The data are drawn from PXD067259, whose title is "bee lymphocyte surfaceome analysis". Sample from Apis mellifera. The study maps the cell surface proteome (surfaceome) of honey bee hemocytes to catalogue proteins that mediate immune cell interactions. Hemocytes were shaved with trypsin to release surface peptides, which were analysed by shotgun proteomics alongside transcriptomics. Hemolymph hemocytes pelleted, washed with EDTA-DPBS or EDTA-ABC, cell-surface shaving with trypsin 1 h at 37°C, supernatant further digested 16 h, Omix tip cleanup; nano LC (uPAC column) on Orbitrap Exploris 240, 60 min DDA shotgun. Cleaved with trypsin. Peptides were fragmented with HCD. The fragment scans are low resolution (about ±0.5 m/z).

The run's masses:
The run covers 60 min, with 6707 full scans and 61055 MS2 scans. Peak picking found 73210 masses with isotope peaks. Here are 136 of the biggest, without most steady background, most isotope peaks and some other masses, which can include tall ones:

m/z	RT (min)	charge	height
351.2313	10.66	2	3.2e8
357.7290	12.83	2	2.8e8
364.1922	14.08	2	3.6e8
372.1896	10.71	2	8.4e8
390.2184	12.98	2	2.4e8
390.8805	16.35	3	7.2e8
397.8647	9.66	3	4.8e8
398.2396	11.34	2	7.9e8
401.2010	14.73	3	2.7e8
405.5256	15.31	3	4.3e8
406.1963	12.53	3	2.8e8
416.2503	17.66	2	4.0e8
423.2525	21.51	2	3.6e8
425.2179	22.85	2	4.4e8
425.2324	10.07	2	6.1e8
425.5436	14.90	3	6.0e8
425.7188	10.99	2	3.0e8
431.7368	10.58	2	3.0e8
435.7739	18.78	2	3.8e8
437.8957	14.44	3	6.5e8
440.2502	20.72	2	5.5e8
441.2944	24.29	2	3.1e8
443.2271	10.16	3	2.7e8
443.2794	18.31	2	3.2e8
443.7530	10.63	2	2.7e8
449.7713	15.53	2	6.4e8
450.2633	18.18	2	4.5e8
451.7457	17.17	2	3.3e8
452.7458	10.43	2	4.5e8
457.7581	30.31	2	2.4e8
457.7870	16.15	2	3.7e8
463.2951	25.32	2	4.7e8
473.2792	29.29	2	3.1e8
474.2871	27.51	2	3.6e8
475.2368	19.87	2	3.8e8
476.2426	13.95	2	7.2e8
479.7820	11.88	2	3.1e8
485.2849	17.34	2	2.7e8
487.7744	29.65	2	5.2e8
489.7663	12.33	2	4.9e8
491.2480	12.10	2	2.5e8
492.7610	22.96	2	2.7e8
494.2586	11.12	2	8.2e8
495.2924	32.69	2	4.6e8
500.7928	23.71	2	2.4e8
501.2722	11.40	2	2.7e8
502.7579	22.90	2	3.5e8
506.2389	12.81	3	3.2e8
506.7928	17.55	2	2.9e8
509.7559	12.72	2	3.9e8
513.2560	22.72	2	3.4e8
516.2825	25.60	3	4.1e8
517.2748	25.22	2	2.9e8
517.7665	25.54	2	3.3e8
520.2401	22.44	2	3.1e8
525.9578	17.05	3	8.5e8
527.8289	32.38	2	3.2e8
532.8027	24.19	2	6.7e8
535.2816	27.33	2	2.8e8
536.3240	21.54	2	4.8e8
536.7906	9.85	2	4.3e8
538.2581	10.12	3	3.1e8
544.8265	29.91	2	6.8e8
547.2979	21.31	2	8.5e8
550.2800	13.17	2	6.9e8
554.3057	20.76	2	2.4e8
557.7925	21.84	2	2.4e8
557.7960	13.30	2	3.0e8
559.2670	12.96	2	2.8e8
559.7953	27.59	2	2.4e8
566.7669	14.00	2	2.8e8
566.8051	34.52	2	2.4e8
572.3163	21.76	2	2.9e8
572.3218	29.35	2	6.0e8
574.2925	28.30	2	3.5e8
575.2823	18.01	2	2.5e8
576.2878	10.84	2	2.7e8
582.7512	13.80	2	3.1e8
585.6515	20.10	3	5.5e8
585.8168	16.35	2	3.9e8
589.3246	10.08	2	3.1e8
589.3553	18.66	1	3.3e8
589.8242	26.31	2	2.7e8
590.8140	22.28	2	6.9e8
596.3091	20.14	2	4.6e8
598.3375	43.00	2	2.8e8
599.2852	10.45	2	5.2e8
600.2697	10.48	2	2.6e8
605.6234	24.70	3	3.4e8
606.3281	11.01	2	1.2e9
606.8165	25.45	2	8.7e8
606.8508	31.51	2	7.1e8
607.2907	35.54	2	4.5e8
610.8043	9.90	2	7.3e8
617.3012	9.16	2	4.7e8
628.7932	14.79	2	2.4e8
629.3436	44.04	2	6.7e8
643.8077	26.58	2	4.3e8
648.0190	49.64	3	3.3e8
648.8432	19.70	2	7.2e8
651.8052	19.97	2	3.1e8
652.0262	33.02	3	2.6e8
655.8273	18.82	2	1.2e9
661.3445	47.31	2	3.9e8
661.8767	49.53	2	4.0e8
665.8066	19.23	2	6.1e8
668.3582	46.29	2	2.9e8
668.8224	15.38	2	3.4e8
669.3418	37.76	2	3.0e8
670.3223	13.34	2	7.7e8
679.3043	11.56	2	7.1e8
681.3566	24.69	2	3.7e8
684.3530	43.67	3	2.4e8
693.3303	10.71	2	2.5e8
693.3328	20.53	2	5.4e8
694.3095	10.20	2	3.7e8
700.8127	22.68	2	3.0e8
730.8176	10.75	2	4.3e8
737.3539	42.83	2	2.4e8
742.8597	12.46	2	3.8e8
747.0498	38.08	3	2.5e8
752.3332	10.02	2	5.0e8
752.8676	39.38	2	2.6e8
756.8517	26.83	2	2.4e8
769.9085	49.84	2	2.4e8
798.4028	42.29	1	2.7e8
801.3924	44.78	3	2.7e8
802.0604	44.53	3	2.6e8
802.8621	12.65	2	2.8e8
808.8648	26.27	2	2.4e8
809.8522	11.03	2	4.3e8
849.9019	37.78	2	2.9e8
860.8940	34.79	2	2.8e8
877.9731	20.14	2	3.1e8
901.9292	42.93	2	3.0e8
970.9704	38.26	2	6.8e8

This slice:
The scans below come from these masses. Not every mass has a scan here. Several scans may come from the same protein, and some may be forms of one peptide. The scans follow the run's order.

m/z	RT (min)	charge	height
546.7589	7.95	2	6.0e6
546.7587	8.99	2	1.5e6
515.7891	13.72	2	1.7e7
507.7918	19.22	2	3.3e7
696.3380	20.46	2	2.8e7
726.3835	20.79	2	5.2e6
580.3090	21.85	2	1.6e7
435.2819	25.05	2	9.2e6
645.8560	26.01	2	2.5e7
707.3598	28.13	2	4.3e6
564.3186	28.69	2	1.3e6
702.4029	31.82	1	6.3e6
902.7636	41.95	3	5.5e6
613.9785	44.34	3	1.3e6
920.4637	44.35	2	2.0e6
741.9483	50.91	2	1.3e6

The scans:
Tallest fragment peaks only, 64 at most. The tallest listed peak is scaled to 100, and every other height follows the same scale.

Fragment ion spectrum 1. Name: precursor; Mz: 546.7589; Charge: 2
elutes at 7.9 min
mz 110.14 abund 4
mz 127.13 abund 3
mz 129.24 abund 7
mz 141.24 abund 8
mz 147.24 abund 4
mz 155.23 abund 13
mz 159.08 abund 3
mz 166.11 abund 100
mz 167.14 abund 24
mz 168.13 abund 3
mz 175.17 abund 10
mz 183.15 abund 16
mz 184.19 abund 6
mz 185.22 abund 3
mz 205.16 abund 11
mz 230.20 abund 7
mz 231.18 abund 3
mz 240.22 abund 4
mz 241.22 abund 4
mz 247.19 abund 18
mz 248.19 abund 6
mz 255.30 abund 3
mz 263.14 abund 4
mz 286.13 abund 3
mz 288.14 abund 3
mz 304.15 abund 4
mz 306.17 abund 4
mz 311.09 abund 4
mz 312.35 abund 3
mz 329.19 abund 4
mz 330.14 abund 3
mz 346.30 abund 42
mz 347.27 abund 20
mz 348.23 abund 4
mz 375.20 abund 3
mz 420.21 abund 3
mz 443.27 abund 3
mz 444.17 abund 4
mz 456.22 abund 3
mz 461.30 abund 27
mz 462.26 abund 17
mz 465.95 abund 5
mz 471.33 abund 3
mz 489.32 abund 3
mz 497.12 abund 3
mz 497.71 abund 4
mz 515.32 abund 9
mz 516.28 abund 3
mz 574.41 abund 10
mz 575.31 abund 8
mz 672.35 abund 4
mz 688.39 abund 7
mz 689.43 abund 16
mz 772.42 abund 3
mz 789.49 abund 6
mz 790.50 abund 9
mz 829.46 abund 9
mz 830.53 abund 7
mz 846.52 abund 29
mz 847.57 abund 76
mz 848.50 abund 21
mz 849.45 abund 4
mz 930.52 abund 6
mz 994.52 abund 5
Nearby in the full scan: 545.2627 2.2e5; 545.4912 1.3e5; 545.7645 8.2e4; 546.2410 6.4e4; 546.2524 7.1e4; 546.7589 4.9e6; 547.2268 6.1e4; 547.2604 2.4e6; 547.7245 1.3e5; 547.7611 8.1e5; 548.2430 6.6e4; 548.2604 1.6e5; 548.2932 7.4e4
Candidate peptides:
1) VM[Oxidation]GTNIDGNR (very high)
Source protein: Small ribosomal subunit protein uS13 (LOC552726, A0A7M7TG45)
Marked peaks: y1 = 175.17, b2 = 247.19, b3-H2O = 286.13, b3 = 304.15, y3-NH3 = 329.19, y3 = 346.30, y4-H2O = 443.27, y4-NH3 = 444.17, y4 = 461.30, y5 = 574.41, y6 = 688.39, y7-NH3 = 772.42, y7 = 789.49, y8-NH3 = 829.46, y8 = 846.52

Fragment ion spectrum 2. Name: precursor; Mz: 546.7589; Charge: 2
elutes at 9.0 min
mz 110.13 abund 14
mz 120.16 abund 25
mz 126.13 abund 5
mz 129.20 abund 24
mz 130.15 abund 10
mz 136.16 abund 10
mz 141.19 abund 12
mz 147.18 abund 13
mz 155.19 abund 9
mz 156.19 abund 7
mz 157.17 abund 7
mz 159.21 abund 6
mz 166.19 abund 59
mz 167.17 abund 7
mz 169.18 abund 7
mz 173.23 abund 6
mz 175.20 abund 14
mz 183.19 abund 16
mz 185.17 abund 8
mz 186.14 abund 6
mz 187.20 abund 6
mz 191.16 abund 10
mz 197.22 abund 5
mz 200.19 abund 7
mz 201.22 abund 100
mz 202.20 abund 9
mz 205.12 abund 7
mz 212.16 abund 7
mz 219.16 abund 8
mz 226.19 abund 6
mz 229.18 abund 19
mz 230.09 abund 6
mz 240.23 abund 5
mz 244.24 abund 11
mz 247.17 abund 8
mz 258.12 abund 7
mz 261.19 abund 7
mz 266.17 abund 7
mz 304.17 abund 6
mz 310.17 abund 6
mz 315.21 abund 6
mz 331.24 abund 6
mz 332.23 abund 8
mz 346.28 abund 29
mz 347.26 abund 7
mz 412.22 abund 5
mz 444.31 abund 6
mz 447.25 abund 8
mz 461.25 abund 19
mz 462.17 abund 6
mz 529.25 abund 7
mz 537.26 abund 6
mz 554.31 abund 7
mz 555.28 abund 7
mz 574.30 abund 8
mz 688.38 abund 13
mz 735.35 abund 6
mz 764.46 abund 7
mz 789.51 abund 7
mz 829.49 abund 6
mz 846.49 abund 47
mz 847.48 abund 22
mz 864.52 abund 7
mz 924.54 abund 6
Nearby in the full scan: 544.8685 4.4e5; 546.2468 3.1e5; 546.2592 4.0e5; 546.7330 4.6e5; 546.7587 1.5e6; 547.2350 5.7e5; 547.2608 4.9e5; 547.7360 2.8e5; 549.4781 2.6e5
The same precursor as scan 1. Recurring here: that scan's b3, y1, y3, y4, y5, y6, y7 and y8.
Candidate peptides:
1) VM[Oxidation]GTNIDGNR (very high)
Source protein: Small ribosomal subunit protein uS13 (LOC552726, A0A7M7TG45)
Marked peaks: y1-H2O = 157.17, y1 = 175.20, a2 = 219.16, b2-H2O = 229.18, b2 = 247.17, b3 = 304.17, y3 = 346.28, y4-NH3 = 444.31, y4 = 461.25, y4 isotope = 462.17, y5 = 574.30, y6 = 688.38, y7 = 789.51, y8-NH3 = 829.49, y8 = 846.49, y8 isotope = 847.48

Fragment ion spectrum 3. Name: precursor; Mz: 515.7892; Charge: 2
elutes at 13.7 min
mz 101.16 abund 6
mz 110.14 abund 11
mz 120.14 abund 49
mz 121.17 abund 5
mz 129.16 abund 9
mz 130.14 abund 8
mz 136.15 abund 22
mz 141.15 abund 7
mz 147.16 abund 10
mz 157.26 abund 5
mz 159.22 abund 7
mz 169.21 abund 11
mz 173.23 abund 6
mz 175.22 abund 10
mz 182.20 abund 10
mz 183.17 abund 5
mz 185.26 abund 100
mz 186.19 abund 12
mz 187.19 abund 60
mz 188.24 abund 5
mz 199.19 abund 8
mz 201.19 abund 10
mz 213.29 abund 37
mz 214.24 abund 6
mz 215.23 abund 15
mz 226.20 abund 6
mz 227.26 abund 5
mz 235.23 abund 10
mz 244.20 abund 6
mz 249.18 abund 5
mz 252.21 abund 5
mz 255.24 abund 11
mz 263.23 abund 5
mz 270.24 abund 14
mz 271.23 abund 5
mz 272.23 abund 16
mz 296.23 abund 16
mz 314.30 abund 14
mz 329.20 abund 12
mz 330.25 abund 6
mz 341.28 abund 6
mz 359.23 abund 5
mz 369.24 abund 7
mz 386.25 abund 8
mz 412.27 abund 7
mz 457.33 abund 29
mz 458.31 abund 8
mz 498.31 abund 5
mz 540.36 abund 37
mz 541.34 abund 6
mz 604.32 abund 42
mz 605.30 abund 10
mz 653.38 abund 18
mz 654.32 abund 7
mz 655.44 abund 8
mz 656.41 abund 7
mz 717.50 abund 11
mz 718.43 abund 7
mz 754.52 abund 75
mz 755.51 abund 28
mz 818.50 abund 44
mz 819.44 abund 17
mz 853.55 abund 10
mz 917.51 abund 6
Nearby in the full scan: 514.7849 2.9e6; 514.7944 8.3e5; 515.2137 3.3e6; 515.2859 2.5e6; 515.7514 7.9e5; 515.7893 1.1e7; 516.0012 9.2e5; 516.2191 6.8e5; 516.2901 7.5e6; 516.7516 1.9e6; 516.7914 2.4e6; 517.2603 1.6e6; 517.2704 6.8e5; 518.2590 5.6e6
Candidate peptides:
1) IVTIM[Oxidation]ANPR (very high)
Source protein: Small ribosomal subunit protein uS13 (LOC552726, A0A7M7TG45)
Marked peaks: y1-H2O = 157.26, y1 = 175.22, a2 = 185.26, b2 = 213.29, y2-NH3 = 255.24, y2 = 272.23, b3-H2O = 296.23, b3 = 314.30, y6 2+ = 359.23, y3-NH3 = 369.24, y3 = 386.25, y4 = 457.33, y4 isotope = 458.31, y5 = 604.32, y5 isotope = 605.30, y6 = 717.50, y6 isotope = 718.43, y7 = 818.50, y7 isotope = 819.44, y8 = 917.51

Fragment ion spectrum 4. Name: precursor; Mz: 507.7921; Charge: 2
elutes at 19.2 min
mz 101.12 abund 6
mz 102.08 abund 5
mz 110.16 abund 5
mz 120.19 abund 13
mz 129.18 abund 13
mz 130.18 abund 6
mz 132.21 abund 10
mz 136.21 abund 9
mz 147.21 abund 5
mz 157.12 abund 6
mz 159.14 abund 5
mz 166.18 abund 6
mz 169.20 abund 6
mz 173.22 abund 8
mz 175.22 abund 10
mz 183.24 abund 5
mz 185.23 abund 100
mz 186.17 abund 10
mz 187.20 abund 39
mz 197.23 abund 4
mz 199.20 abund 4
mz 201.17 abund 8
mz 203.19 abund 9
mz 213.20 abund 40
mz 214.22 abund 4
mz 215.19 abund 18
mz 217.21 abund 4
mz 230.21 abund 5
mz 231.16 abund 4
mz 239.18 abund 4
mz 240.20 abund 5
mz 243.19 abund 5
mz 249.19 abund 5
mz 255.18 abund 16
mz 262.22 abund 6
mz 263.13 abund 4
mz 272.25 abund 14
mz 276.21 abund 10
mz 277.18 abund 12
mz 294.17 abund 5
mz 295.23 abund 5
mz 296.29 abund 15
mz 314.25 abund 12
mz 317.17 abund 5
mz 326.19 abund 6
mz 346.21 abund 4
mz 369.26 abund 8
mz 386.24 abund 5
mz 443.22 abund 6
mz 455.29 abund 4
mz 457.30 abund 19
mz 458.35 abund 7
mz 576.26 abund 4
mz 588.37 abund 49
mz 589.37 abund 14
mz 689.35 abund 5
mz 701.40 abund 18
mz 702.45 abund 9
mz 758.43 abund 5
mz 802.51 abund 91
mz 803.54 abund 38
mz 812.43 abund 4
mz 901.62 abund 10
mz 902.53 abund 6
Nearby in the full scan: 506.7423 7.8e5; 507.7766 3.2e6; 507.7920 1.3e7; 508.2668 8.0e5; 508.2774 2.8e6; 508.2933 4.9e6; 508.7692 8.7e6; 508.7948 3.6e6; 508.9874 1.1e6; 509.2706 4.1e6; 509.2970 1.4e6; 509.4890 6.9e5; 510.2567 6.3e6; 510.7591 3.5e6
Compared with scan 3, the neutral mass is about 15.99 Da lighter. The peaks in common include scan 3's b2, b3, y1, y2, y3 and y4. Shifted by that mass: scan 3's y5 to 588.37, y6 to 701.40, y7 to 802.51, y8 to 901.62.
Candidate peptides:
1) IVTIMANPR (very high)
Source protein: Small ribosomal subunit protein uS13 (LOC552726, A0A7M7TG45)
Marked peaks: y1-H2O = 157.12, y1 = 175.22, a2 = 185.23, b2 = 213.20, y2-NH3 = 255.18, y2 = 272.25, b3-H2O = 296.29, b3 = 314.25, y3-NH3 = 369.26, y3 = 386.24, y4 = 457.30, y4 isotope = 458.35, y5 = 588.37, y5 isotope = 589.37, y6 = 701.40, y6 isotope = 702.45, y7 = 802.51, y7 isotope = 803.54, y8 = 901.62, y8 isotope = 902.53

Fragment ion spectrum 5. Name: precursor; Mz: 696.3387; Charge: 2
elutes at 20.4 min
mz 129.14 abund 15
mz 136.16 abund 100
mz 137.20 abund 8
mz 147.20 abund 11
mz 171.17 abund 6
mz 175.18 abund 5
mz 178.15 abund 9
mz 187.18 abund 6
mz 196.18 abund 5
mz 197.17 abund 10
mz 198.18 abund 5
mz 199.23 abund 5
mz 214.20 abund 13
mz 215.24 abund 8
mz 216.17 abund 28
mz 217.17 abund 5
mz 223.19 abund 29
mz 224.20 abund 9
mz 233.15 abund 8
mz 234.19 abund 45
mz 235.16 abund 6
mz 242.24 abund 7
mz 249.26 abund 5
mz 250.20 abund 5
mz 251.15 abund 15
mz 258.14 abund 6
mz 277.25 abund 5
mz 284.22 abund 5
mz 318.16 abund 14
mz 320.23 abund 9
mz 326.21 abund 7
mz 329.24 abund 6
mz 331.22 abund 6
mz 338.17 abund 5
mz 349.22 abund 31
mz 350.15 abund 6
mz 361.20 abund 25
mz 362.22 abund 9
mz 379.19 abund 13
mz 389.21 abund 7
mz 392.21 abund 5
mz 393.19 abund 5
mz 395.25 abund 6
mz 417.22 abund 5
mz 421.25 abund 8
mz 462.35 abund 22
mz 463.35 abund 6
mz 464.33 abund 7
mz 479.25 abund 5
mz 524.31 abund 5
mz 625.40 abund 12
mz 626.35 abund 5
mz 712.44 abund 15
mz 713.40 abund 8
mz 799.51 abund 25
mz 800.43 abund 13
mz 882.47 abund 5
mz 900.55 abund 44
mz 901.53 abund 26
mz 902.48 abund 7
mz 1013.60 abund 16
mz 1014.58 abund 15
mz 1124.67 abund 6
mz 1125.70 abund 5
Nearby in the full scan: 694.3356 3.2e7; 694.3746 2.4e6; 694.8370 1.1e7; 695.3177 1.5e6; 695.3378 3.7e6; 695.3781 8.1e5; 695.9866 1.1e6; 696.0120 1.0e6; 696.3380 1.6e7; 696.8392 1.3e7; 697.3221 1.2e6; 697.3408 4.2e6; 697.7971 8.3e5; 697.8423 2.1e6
Candidate peptides:
1) YSQLTSSYLDSK (very high)
Source protein: Small ribosomal subunit protein uS13 (LOC552726, A0A7M7TG45)
Marked peaks: y1-H2O = 129.14, y1 = 147.20, y2-H2O = 216.17, a2 = 223.19, b2-H2O = 233.15, y2 = 234.19, b2 = 251.15, y3-H2O = 331.22, y3 = 349.22, y3 isotope = 350.15, b3-H2O = 361.20, b3 = 379.19, y4 = 462.35, y4 isotope = 463.35, a4 = 464.33, y5 = 625.40, y5 isotope = 626.35, y6 = 712.44, y6 isotope = 713.40, y7 = 799.51, y7 isotope = 800.43, y8-H2O = 882.47, y8 = 900.55, y8 isotope = 901.53, y9 = 1013.60, y10-NH3 = 1124.67

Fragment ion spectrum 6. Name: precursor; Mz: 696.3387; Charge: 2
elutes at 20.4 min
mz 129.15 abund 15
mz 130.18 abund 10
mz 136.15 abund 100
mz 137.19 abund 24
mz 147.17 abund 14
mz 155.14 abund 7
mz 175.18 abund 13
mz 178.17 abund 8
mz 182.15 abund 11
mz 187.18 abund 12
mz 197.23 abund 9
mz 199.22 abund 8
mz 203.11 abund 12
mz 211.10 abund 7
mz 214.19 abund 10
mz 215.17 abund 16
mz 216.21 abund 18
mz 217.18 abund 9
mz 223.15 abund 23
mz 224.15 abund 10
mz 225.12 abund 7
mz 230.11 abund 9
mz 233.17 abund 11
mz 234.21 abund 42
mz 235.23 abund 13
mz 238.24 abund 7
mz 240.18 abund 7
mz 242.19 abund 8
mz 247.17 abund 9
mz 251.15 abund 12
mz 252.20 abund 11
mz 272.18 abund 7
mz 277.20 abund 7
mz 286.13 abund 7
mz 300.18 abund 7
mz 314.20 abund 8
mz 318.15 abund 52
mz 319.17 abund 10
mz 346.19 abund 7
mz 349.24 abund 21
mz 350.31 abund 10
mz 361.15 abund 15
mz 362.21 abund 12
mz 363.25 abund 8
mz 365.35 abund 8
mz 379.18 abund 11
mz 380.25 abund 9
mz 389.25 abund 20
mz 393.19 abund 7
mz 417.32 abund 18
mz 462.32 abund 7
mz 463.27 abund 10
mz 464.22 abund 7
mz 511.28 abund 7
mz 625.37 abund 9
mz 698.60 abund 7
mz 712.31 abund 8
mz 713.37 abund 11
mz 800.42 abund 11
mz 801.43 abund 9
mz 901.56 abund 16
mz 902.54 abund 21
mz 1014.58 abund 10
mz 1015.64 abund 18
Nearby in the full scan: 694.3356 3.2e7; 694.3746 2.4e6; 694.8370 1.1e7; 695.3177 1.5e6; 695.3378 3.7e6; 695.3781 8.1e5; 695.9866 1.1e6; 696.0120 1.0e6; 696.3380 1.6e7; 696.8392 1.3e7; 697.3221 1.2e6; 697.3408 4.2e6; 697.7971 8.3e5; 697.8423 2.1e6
Same precursor as scan 5 and at about the same time. The peaks in common include scan 5's b2, b3, y1, y2, y3, y4, y5 and y6.
Candidate peptides:
1) YSQLTSSYLDSK (very high)
Source protein: Small ribosomal subunit protein uS13 (LOC552726, A0A7M7TG45)
Marked peaks: y1-H2O = 129.15, y1 = 147.17, y2-H2O = 216.21, a2 = 223.15, b2-H2O = 233.17, y2 = 234.21, b2 = 251.15, y3 = 349.24, b3-H2O = 361.15, b3 = 379.18, y4 = 462.32, y5 = 625.37, y6 = 712.31

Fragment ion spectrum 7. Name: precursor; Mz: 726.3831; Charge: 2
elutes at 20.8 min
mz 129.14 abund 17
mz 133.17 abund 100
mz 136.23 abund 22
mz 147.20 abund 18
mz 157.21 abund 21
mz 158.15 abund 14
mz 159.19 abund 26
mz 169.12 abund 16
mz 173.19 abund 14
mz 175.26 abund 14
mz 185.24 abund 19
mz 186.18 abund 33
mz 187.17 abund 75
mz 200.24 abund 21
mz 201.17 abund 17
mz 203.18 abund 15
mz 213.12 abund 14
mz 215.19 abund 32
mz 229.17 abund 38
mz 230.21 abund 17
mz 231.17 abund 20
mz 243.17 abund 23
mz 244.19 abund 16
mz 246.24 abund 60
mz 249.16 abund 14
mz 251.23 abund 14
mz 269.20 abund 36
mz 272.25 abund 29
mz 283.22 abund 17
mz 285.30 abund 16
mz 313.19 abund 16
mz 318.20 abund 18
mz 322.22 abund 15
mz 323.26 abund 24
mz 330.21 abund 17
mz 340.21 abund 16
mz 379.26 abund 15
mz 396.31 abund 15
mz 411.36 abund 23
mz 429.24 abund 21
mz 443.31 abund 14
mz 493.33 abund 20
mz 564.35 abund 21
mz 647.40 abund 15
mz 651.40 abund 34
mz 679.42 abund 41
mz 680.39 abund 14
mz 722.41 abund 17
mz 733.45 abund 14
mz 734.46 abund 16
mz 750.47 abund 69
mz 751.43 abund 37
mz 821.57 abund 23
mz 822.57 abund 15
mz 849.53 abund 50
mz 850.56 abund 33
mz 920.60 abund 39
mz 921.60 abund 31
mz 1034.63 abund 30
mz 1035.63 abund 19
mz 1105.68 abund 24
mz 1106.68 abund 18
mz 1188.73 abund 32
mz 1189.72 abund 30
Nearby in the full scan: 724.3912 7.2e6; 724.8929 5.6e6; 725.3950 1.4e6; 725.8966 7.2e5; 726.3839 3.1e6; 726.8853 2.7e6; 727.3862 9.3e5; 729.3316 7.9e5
Candidate peptides:
1) VSNQLHAVANATLN (very high)
Source protein: Uncharacterized protein LOC409465 (LOC409465, A0A7M7MNW1)
Marked peaks: y1 = 133.17, a2 = 159.19, b2-H2O = 169.12, b2 = 187.17, y2-NH3 = 229.17, y2 = 246.24, b3-H2O = 283.22, y3-NH3 = 330.21, b4-H2O = 411.36, b4 = 429.24, b6 = 679.42, b6 isotope = 680.39, b7-NH3 = 733.45, b7 = 750.47, b7 isotope = 751.43, a8 = 821.57, b8 = 849.53, b8 isotope = 850.56, b9 = 920.60, b10 = 1034.63, b10 isotope = 1035.63, b11 = 1105.68, b11 isotope = 1106.68, b12-H2O = 1188.73

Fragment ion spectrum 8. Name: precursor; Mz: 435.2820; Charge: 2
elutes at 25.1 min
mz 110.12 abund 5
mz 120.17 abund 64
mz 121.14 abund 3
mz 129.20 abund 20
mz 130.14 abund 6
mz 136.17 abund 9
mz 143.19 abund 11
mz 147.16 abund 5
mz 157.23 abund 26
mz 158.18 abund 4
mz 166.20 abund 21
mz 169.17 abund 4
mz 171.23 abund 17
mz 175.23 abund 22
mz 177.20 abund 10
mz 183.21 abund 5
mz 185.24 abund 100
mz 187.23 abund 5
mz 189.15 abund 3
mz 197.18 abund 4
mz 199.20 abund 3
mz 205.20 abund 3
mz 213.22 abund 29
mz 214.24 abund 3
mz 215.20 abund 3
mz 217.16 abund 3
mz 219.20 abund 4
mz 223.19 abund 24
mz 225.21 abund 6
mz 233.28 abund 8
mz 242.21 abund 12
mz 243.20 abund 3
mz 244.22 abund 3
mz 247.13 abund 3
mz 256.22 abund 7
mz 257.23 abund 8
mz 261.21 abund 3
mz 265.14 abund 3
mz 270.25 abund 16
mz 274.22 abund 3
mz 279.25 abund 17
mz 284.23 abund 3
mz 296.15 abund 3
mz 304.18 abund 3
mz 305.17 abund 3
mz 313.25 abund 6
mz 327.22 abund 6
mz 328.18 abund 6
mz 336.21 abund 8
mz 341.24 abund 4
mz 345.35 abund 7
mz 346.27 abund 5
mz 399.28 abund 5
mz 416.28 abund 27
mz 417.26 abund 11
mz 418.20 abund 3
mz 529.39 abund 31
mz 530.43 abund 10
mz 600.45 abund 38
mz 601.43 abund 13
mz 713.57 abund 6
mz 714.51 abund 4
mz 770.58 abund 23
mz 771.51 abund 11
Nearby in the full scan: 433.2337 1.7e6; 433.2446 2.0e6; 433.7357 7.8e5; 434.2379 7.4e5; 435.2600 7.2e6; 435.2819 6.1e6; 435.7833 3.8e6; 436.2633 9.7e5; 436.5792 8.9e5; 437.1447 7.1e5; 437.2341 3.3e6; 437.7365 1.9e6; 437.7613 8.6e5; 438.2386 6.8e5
Candidate peptides:
1) VGLAIAAVR (very high)
Source protein: Small ubiquitin-related modifier (550834, A0A7M7TFK9)
Marked peaks: a2 = 129.20, b2 = 157.23, y1 = 175.23, a3 = 242.21, y2-H2O = 256.22, y2-NH3 = 257.23, b3 = 270.25, y2 = 274.22, a4 = 313.25, b4 = 341.24, y3 = 345.35, y4-NH3 = 399.28, y4 = 416.28, y5 = 529.39, y5 isotope = 530.43, y6 = 600.45, y6 isotope = 601.43, y7 = 713.57, y7 isotope = 714.51, y8 = 770.58, y8 isotope = 771.51

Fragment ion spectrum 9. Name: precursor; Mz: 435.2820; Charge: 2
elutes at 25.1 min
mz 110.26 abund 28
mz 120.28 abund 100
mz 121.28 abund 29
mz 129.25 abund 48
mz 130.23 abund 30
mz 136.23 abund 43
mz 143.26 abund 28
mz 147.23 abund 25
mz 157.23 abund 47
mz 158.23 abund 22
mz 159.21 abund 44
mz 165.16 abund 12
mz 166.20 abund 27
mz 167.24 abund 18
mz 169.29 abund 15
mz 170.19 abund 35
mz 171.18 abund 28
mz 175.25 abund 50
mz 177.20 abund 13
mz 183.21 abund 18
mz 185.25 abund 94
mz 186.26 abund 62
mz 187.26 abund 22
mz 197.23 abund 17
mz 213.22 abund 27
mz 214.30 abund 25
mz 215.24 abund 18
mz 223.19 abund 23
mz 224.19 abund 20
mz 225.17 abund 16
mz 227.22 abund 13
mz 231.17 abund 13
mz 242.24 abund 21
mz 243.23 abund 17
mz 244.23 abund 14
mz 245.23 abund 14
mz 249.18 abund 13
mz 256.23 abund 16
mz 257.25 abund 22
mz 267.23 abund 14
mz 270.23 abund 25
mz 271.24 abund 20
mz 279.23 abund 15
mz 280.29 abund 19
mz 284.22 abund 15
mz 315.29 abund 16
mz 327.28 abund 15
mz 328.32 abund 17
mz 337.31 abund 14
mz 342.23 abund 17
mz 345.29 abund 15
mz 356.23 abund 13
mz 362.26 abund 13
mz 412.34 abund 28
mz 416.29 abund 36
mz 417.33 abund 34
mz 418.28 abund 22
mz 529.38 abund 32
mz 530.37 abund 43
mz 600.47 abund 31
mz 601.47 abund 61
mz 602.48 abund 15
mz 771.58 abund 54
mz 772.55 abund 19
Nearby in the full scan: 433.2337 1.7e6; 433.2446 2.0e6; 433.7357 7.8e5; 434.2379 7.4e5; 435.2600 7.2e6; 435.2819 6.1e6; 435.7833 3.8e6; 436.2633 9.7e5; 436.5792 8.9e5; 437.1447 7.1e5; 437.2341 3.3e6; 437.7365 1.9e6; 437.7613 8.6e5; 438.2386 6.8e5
Same precursor as scan 8 and at about the same time. Recurring here: scan 8's b3, y1, y3, y4, y5 and y6.
Candidate peptides:
1) VGLAIAAVR (very high)
Source protein: Small ubiquitin-related modifier (550834, A0A7M7TFK9)
Marked peaks: a2 = 129.25, b2 or y1-H2O = 157.23, y1 = 175.25, a3 = 242.24, y2-H2O = 256.23, y2-NH3 = 257.25, b3 = 270.23, y3-H2O = 327.28, y3-NH3 = 328.32, y3 = 345.29, y4 = 416.29, y5 = 529.38, y6 = 600.47

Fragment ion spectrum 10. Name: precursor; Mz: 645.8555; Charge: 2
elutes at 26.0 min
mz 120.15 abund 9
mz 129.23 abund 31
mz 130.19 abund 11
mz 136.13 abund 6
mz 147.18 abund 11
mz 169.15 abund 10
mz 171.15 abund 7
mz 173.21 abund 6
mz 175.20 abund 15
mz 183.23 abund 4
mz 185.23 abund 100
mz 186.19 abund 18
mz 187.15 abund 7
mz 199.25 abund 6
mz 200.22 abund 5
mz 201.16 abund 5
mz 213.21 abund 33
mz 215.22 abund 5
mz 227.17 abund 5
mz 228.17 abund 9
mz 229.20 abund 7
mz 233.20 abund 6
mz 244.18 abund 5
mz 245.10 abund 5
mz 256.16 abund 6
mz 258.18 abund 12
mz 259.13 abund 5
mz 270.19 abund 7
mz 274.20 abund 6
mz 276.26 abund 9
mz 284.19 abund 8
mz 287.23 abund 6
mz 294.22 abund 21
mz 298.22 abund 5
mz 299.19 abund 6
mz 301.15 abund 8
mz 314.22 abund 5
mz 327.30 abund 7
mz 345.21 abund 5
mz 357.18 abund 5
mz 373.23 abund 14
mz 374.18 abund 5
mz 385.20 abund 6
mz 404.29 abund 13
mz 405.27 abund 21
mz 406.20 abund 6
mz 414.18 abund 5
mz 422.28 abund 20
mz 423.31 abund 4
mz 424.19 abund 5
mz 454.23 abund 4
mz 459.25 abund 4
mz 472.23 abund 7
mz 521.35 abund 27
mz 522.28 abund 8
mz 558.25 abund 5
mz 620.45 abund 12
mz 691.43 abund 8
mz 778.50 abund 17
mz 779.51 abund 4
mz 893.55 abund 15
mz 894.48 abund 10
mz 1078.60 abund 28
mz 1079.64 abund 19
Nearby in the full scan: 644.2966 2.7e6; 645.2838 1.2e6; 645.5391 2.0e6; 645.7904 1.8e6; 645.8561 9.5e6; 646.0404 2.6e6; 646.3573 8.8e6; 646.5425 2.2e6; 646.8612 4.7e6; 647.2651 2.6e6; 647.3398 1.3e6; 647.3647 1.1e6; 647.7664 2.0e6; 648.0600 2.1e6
Candidate peptides:
1) VLGQDSAVVQFK (very high)
Source protein: Small ubiquitin-related modifier (550834, A0A7M7TFK9)
Marked peaks: Imm-F = 120.15, y1-H2O = 129.23, y1 = 147.18, a2 = 185.23, b2 = 213.21, b3 = 270.19, y2-H2O = 276.26, y2 = 294.22, y3-H2O = 404.29, y3-NH3 = 405.27, y3-NH3 isotope = 406.20, y3 = 422.28, y3 isotope = 423.31, y4 = 521.35, y4 isotope = 522.28, y5 = 620.45, y6 = 691.43, y7 = 778.50, y7 isotope = 779.51, y8 = 893.55, y8 isotope = 894.48, y10 = 1078.60, y10 isotope = 1079.64

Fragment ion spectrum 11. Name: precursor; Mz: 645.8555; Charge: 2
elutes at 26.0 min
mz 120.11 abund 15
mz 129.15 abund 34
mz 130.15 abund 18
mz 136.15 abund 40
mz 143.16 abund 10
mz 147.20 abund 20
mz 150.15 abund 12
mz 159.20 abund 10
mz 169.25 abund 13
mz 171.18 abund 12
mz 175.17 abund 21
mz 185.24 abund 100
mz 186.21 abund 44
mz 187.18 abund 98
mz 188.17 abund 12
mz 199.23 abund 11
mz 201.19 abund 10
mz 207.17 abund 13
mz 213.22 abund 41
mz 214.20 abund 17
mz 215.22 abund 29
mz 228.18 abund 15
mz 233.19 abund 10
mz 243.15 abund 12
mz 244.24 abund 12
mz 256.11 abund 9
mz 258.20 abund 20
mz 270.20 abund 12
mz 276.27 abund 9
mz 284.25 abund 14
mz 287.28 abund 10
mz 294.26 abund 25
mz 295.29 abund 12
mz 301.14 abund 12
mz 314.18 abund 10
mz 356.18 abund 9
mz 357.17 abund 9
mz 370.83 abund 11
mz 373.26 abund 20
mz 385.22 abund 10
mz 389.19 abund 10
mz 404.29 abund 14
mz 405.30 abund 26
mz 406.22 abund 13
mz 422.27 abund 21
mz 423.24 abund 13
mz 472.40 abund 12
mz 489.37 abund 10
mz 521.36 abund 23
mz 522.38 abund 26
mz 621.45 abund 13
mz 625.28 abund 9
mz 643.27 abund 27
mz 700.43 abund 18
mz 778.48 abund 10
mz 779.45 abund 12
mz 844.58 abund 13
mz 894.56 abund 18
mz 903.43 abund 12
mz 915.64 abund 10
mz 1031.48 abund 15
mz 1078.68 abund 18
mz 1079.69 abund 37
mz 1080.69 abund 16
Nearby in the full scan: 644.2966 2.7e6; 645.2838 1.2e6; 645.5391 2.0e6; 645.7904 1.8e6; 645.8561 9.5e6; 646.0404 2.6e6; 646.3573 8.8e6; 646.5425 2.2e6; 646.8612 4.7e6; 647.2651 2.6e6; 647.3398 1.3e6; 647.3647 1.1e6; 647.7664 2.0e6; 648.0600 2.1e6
The same precursor as scan 10 and at about the same time. Shared peaks include that scan's b2, b3, y1, y2, y3, y4, y7 and y10.
Candidate peptides:
1) VLGQDSAVVQFK (very high)
Source protein: Small ubiquitin-related modifier (550834, A0A7M7TFK9)
Marked peaks: Imm-F = 120.11, y1-H2O = 129.15, y1 = 147.20, a2 = 185.24, b2 = 213.22, b3 = 270.20, y2-H2O = 276.27, y2 = 294.26, y3-H2O = 404.29, y3-NH3 = 405.30, y3 = 422.27, y4 = 521.36, y7 = 778.48, y10 = 1078.68

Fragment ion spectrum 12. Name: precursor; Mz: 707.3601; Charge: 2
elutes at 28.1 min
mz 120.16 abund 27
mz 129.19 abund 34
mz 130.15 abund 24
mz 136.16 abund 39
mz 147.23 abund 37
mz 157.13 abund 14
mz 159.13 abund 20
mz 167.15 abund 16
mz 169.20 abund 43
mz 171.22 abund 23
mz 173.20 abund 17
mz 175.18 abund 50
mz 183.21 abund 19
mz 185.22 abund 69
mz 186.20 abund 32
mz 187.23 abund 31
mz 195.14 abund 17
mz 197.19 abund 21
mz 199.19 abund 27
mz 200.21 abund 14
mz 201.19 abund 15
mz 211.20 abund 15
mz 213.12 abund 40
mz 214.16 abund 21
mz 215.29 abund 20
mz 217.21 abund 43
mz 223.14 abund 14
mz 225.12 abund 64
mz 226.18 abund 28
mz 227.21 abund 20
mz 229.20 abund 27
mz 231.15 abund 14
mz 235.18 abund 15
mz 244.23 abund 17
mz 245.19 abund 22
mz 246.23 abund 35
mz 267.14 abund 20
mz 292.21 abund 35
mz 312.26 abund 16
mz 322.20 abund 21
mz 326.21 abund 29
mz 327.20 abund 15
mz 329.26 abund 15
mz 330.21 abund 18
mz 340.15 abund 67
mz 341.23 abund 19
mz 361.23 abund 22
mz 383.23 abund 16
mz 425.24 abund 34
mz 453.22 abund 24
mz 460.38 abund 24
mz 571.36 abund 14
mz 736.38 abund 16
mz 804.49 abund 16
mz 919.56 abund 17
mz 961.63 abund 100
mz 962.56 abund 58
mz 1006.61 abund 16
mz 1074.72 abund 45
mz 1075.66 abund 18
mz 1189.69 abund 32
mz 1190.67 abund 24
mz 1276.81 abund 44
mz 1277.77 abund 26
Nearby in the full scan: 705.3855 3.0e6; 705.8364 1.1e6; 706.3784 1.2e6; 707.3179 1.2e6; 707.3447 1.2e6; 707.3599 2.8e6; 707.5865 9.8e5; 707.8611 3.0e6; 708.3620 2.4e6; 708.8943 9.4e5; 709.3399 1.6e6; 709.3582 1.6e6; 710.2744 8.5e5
Candidate peptides:
1) HSDLPQFESVVR (very high)
Source protein: Uncharacterized protein LOC409465 (LOC409465, A0A7M7MNW1)
Marked peaks: Imm-F = 120.16, y1-H2O = 157.13, y1 = 175.18, a2 = 197.19, b2 = 225.12, a3 = 312.26, b3-H2O = 322.20, b3 = 340.15, a4 = 425.24, b4 = 453.22, y4 = 460.38, y5-H2O = 571.36, y6 = 736.38, y8 = 961.63, y8 isotope = 962.56, y9 = 1074.72, y9 isotope = 1075.66, y10 = 1189.69, y10 isotope = 1190.67, y11 = 1276.81, y11 isotope = 1277.77

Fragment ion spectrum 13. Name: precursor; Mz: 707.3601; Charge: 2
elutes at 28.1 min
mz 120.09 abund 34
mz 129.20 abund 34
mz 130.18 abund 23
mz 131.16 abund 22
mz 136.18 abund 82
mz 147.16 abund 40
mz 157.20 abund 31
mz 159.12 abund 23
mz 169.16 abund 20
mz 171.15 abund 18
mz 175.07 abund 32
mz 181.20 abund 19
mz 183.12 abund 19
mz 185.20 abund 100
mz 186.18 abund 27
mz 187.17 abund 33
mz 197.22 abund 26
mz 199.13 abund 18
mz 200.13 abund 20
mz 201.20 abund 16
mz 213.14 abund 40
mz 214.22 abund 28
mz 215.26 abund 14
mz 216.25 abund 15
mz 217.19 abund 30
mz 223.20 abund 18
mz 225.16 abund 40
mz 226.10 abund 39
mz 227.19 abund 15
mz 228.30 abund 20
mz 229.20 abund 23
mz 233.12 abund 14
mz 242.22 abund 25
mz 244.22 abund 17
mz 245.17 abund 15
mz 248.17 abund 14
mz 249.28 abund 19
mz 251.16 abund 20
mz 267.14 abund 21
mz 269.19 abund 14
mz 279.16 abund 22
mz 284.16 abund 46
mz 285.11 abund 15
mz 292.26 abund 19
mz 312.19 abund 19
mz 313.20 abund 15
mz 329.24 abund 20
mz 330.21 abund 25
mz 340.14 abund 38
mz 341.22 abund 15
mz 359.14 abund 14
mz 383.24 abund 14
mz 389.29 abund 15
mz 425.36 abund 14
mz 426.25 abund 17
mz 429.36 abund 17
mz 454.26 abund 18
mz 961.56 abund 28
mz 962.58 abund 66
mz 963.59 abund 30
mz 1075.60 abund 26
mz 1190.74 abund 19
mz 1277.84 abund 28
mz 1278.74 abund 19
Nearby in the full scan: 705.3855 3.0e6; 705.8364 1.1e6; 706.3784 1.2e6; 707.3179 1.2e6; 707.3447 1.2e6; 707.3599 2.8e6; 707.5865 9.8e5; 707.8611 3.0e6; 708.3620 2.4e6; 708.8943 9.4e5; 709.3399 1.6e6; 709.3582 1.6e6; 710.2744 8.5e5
Same precursor as scan 12 and at about the same time. Shared peaks include scan 12's b2, b3, y1 and y8.
Candidate peptides:
1) HSDLPQFESVVR (high)
Source protein: Uncharacterized protein LOC409465 (LOC409465, A0A7M7MNW1)
Marked peaks: Imm-F = 120.09, y1-H2O = 157.20, y1 = 175.07, a2 = 197.22, b2 = 225.16, a3 = 312.19, b3 = 340.14, a4 = 425.36, y8 = 961.56

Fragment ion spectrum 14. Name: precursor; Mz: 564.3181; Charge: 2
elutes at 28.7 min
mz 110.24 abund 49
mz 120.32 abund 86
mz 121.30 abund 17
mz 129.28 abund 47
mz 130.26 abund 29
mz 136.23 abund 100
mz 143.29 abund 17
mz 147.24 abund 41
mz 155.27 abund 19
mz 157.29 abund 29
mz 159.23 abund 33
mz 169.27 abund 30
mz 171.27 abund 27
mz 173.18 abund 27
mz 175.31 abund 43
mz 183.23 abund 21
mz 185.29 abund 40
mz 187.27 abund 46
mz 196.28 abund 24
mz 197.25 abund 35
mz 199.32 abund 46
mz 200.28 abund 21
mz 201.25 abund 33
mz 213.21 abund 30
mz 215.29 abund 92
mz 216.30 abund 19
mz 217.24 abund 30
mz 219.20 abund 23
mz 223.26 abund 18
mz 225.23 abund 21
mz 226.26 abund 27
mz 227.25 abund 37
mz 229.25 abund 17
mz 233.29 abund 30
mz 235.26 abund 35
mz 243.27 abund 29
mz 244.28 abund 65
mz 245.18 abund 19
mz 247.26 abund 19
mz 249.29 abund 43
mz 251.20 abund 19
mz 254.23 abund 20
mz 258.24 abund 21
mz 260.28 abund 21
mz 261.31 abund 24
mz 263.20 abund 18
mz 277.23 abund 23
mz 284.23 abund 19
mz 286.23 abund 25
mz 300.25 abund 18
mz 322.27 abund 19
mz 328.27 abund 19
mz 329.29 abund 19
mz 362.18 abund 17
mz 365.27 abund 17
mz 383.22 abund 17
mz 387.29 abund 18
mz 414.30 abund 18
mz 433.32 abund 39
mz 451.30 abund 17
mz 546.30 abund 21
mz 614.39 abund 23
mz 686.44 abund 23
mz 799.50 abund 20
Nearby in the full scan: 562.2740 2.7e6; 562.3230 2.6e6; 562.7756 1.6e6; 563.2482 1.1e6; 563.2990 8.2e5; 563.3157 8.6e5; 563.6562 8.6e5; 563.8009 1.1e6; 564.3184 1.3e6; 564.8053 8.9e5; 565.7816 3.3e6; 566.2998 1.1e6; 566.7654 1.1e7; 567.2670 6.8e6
Candidate peptides:
1) EIASLAEGLPK (moderate)
Source protein: Peregrin (411881, A0A7M7IIP4), if the peptide is right
Marked peaks: y1-H2O = 129.28, y1 = 147.24, a2 = 215.29, b2-H2O = 225.23, y2-H2O = 226.26, b2 = 243.27, y2 = 244.28, a3 = 286.23, b4-H2O = 383.22, y4 = 414.30, y6 = 614.39

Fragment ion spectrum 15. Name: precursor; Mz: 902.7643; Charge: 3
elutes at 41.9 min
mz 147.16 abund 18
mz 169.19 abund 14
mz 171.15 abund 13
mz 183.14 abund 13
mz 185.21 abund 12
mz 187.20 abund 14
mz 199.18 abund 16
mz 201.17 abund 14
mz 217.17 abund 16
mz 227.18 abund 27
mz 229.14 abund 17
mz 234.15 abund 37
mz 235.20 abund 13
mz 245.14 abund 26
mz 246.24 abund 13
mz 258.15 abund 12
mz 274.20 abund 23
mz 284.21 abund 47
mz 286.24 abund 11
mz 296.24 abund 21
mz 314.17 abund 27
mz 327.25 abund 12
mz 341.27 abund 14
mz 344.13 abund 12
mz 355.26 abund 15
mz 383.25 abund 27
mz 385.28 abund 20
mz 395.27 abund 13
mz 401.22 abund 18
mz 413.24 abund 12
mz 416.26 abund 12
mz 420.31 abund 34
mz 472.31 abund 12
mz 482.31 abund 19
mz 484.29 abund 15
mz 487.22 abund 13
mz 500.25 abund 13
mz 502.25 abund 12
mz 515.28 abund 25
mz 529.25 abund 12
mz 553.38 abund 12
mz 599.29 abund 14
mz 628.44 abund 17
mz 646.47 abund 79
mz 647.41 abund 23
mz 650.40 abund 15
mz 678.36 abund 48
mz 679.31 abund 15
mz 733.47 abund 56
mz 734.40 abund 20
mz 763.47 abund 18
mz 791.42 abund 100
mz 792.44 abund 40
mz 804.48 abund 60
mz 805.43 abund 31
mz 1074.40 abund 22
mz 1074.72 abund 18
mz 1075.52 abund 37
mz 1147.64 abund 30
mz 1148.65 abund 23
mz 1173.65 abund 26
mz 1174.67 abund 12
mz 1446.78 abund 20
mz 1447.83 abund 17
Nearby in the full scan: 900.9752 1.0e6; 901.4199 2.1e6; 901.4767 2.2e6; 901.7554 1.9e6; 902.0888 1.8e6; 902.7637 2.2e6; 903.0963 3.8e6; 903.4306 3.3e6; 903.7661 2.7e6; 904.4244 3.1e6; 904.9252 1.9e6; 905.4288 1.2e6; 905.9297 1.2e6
Candidate peptides:
1) YVDHYLPADVTDGIDEVASPESVSK (very high)
Source protein: Uncharacterized protein LOC409465 (LOC409465, A0A7M7MNW1)
Marked peaks: y1 = 147.16, y2-NH3 = 217.17, y2 = 234.15, b2-H2O = 245.14, b4 2+ = 258.15, y4 = 420.31, b4 = 515.28, y6-H2O = 628.44, y6 = 646.47, y6 isotope = 647.41, a5 or y13-H2O 2+ = 650.40, b5 = 678.36, b5 isotope = 679.31, y7 = 733.47, y7 isotope = 734.40, a6 = 763.47, b6 = 791.42, b6 isotope = 792.44, y8 = 804.48, y8 isotope = 805.43, y11 = 1147.64, y11 isotope = 1148.65, b10 = 1173.65, b10 isotope = 1174.67, b13 = 1446.78, b13 isotope = 1447.83

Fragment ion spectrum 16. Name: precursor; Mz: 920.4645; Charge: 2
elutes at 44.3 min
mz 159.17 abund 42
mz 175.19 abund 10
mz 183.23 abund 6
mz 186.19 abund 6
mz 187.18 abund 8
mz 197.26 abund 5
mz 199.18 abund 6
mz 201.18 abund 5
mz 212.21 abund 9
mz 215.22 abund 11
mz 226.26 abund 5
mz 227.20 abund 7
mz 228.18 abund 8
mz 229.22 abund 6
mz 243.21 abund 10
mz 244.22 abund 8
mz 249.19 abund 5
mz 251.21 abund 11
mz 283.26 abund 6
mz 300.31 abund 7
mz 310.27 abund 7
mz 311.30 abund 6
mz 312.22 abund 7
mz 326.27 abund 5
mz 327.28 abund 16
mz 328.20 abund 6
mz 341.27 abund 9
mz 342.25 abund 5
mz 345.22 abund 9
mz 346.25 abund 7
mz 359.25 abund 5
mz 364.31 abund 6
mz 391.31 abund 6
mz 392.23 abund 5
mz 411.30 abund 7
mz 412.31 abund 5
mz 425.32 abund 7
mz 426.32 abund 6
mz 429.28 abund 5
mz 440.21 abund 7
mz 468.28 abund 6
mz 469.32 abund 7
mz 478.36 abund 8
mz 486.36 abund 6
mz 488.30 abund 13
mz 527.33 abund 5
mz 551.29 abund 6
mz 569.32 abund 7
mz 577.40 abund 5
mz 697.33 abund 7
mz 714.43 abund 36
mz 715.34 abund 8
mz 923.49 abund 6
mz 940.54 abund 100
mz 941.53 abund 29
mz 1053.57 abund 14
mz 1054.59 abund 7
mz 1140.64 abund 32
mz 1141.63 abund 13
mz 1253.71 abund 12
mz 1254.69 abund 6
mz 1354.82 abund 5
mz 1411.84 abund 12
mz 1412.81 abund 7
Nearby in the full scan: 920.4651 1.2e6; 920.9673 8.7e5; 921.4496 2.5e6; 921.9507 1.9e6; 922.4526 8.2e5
Candidate peptides:
1) ELWGTLSLPEPENQAR (very high)
Source protein: Uncharacterized protein LOC409465 (LOC409465, A0A7M7MNW1)
Marked peaks: Imm-W = 159.17, y1 = 175.19, a2 = 215.22, y2-H2O = 228.18, b2 = 243.21, b3-H2O = 411.30, b3 = 429.28, b4-H2O = 468.28, b4-NH3 = 469.32, b4 = 486.36, y4 = 488.30, y9 2+ = 527.33, b5-H2O = 569.32, y6 = 714.43, y6 isotope = 715.34, y8-NH3 = 923.49, y8 = 940.54, y8 isotope = 941.53, y9 = 1053.57, y9 isotope = 1054.59, y10 = 1140.64, y10 isotope = 1141.63, y11 = 1253.71, y11 isotope = 1254.69, y12 = 1354.82, y13 = 1411.84, y13 isotope = 1412.81

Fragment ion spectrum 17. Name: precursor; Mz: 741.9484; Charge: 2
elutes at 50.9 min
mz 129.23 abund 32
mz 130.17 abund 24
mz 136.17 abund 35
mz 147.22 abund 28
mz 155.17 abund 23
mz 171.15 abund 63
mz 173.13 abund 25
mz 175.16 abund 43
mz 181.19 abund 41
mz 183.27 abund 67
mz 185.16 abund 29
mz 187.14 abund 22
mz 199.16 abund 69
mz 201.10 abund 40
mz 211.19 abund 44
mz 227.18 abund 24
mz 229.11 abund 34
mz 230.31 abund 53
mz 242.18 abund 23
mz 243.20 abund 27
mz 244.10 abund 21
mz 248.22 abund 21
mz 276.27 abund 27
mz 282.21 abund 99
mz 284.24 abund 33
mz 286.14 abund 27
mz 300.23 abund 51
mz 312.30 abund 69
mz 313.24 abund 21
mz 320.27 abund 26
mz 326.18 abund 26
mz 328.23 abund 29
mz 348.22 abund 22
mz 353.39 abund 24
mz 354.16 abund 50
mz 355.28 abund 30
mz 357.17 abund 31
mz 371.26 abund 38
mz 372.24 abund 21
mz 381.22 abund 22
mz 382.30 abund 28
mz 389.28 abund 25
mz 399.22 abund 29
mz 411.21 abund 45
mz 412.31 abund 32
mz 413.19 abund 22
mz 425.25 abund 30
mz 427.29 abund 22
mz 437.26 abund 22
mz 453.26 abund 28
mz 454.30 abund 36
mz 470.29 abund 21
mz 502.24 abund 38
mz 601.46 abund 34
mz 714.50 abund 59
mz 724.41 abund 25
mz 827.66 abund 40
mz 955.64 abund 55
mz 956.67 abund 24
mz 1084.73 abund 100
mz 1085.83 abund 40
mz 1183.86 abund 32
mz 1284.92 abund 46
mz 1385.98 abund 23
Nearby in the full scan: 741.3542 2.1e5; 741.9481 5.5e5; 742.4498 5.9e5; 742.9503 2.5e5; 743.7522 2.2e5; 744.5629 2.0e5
Candidate peptides:
1) PTTVEQLLVLLTR (very high)
Source protein: Uncharacterized protein LOC409465 (LOC409465, A0A7M7MNW1)
Marked peaks: a2 = 171.15, y1 = 175.16, b2-H2O = 181.19, b2 = 199.16, y2 = 276.27, b3-H2O = 282.21, b3 = 300.23, a4 or y3-H2O = 371.26, b4-H2O = 381.22, y3 = 389.28, b4 = 399.22, y4 = 502.24, y5 = 601.46, y6 = 714.50, y7 = 827.66, y8 = 955.64, y8 isotope = 956.67, y9 = 1084.73, y9 isotope = 1085.83, y10 = 1183.86, y11 = 1284.92, y12 = 1385.98

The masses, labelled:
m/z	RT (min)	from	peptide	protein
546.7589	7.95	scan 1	VM[Oxidation]GTNIDGNR	Small ribosomal subunit protein uS13 (A0A7M7TG45)
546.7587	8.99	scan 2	VM[Oxidation]GTNIDGNR	Small ribosomal subunit protein uS13 (A0A7M7TG45)
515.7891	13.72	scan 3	IVTIM[Oxidation]ANPR	Small ribosomal subunit protein uS13 (A0A7M7TG45)
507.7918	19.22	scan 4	IVTIMANPR	Small ribosomal subunit protein uS13 (A0A7M7TG45)
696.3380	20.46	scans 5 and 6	YSQLTSSYLDSK	Small ribosomal subunit protein uS13 (A0A7M7TG45)
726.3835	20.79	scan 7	VSNQLHAVANATLN	Uncharacterized protein LOC409465 (A0A7M7MNW1)
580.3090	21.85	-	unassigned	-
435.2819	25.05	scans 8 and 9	VGLAIAAVR	Small ubiquitin-related modifier (A0A7M7TFK9)
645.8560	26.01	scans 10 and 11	VLGQDSAVVQFK	Small ubiquitin-related modifier (A0A7M7TFK9)
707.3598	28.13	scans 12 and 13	HSDLPQFESVVR	Uncharacterized protein LOC409465 (A0A7M7MNW1)
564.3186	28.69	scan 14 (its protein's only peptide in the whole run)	EIASLAEGLPK (uncertain)	Peregrin (A0A7M7IIP4), if the peptide is right (rests on one peptide)
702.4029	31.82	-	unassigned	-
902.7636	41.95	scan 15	YVDHYLPADVTDGIDEVASPESVSK	Uncharacterized protein LOC409465 (A0A7M7MNW1)
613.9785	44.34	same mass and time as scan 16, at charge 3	ELWGTLSLPEPENQAR	Uncharacterized protein LOC409465 (A0A7M7MNW1)
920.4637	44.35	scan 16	ELWGTLSLPEPENQAR	Uncharacterized protein LOC409465 (A0A7M7MNW1)
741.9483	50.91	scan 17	PTTVEQLLVLLTR	Uncharacterized protein LOC409465 (A0A7M7MNW1)

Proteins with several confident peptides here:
- Scans 1, 2, 3, 4, 5 and 6: 3 peptides of Small ribosomal subunit protein uS13 (LOC552726, A0A7M7TG45). These scans cover residues 44-53, 96-104 and 124-135 of its 181 residues.
- Scans 7, 12, 13, 15, 16 and 17: 5 peptides of Uncharacterized protein LOC409465 (LOC409465, A0A7M7MNW1). These scans cover residues 10-21, 154-178, 239-267 and 298-311 of its 848 residues.
- Scans 8, 9, 10 and 11: 2 peptides of Small ubiquitin-related modifier (550834, A0A7M7TFK9). These scans cover residues 19-30 and 48-56 of its 93 residues.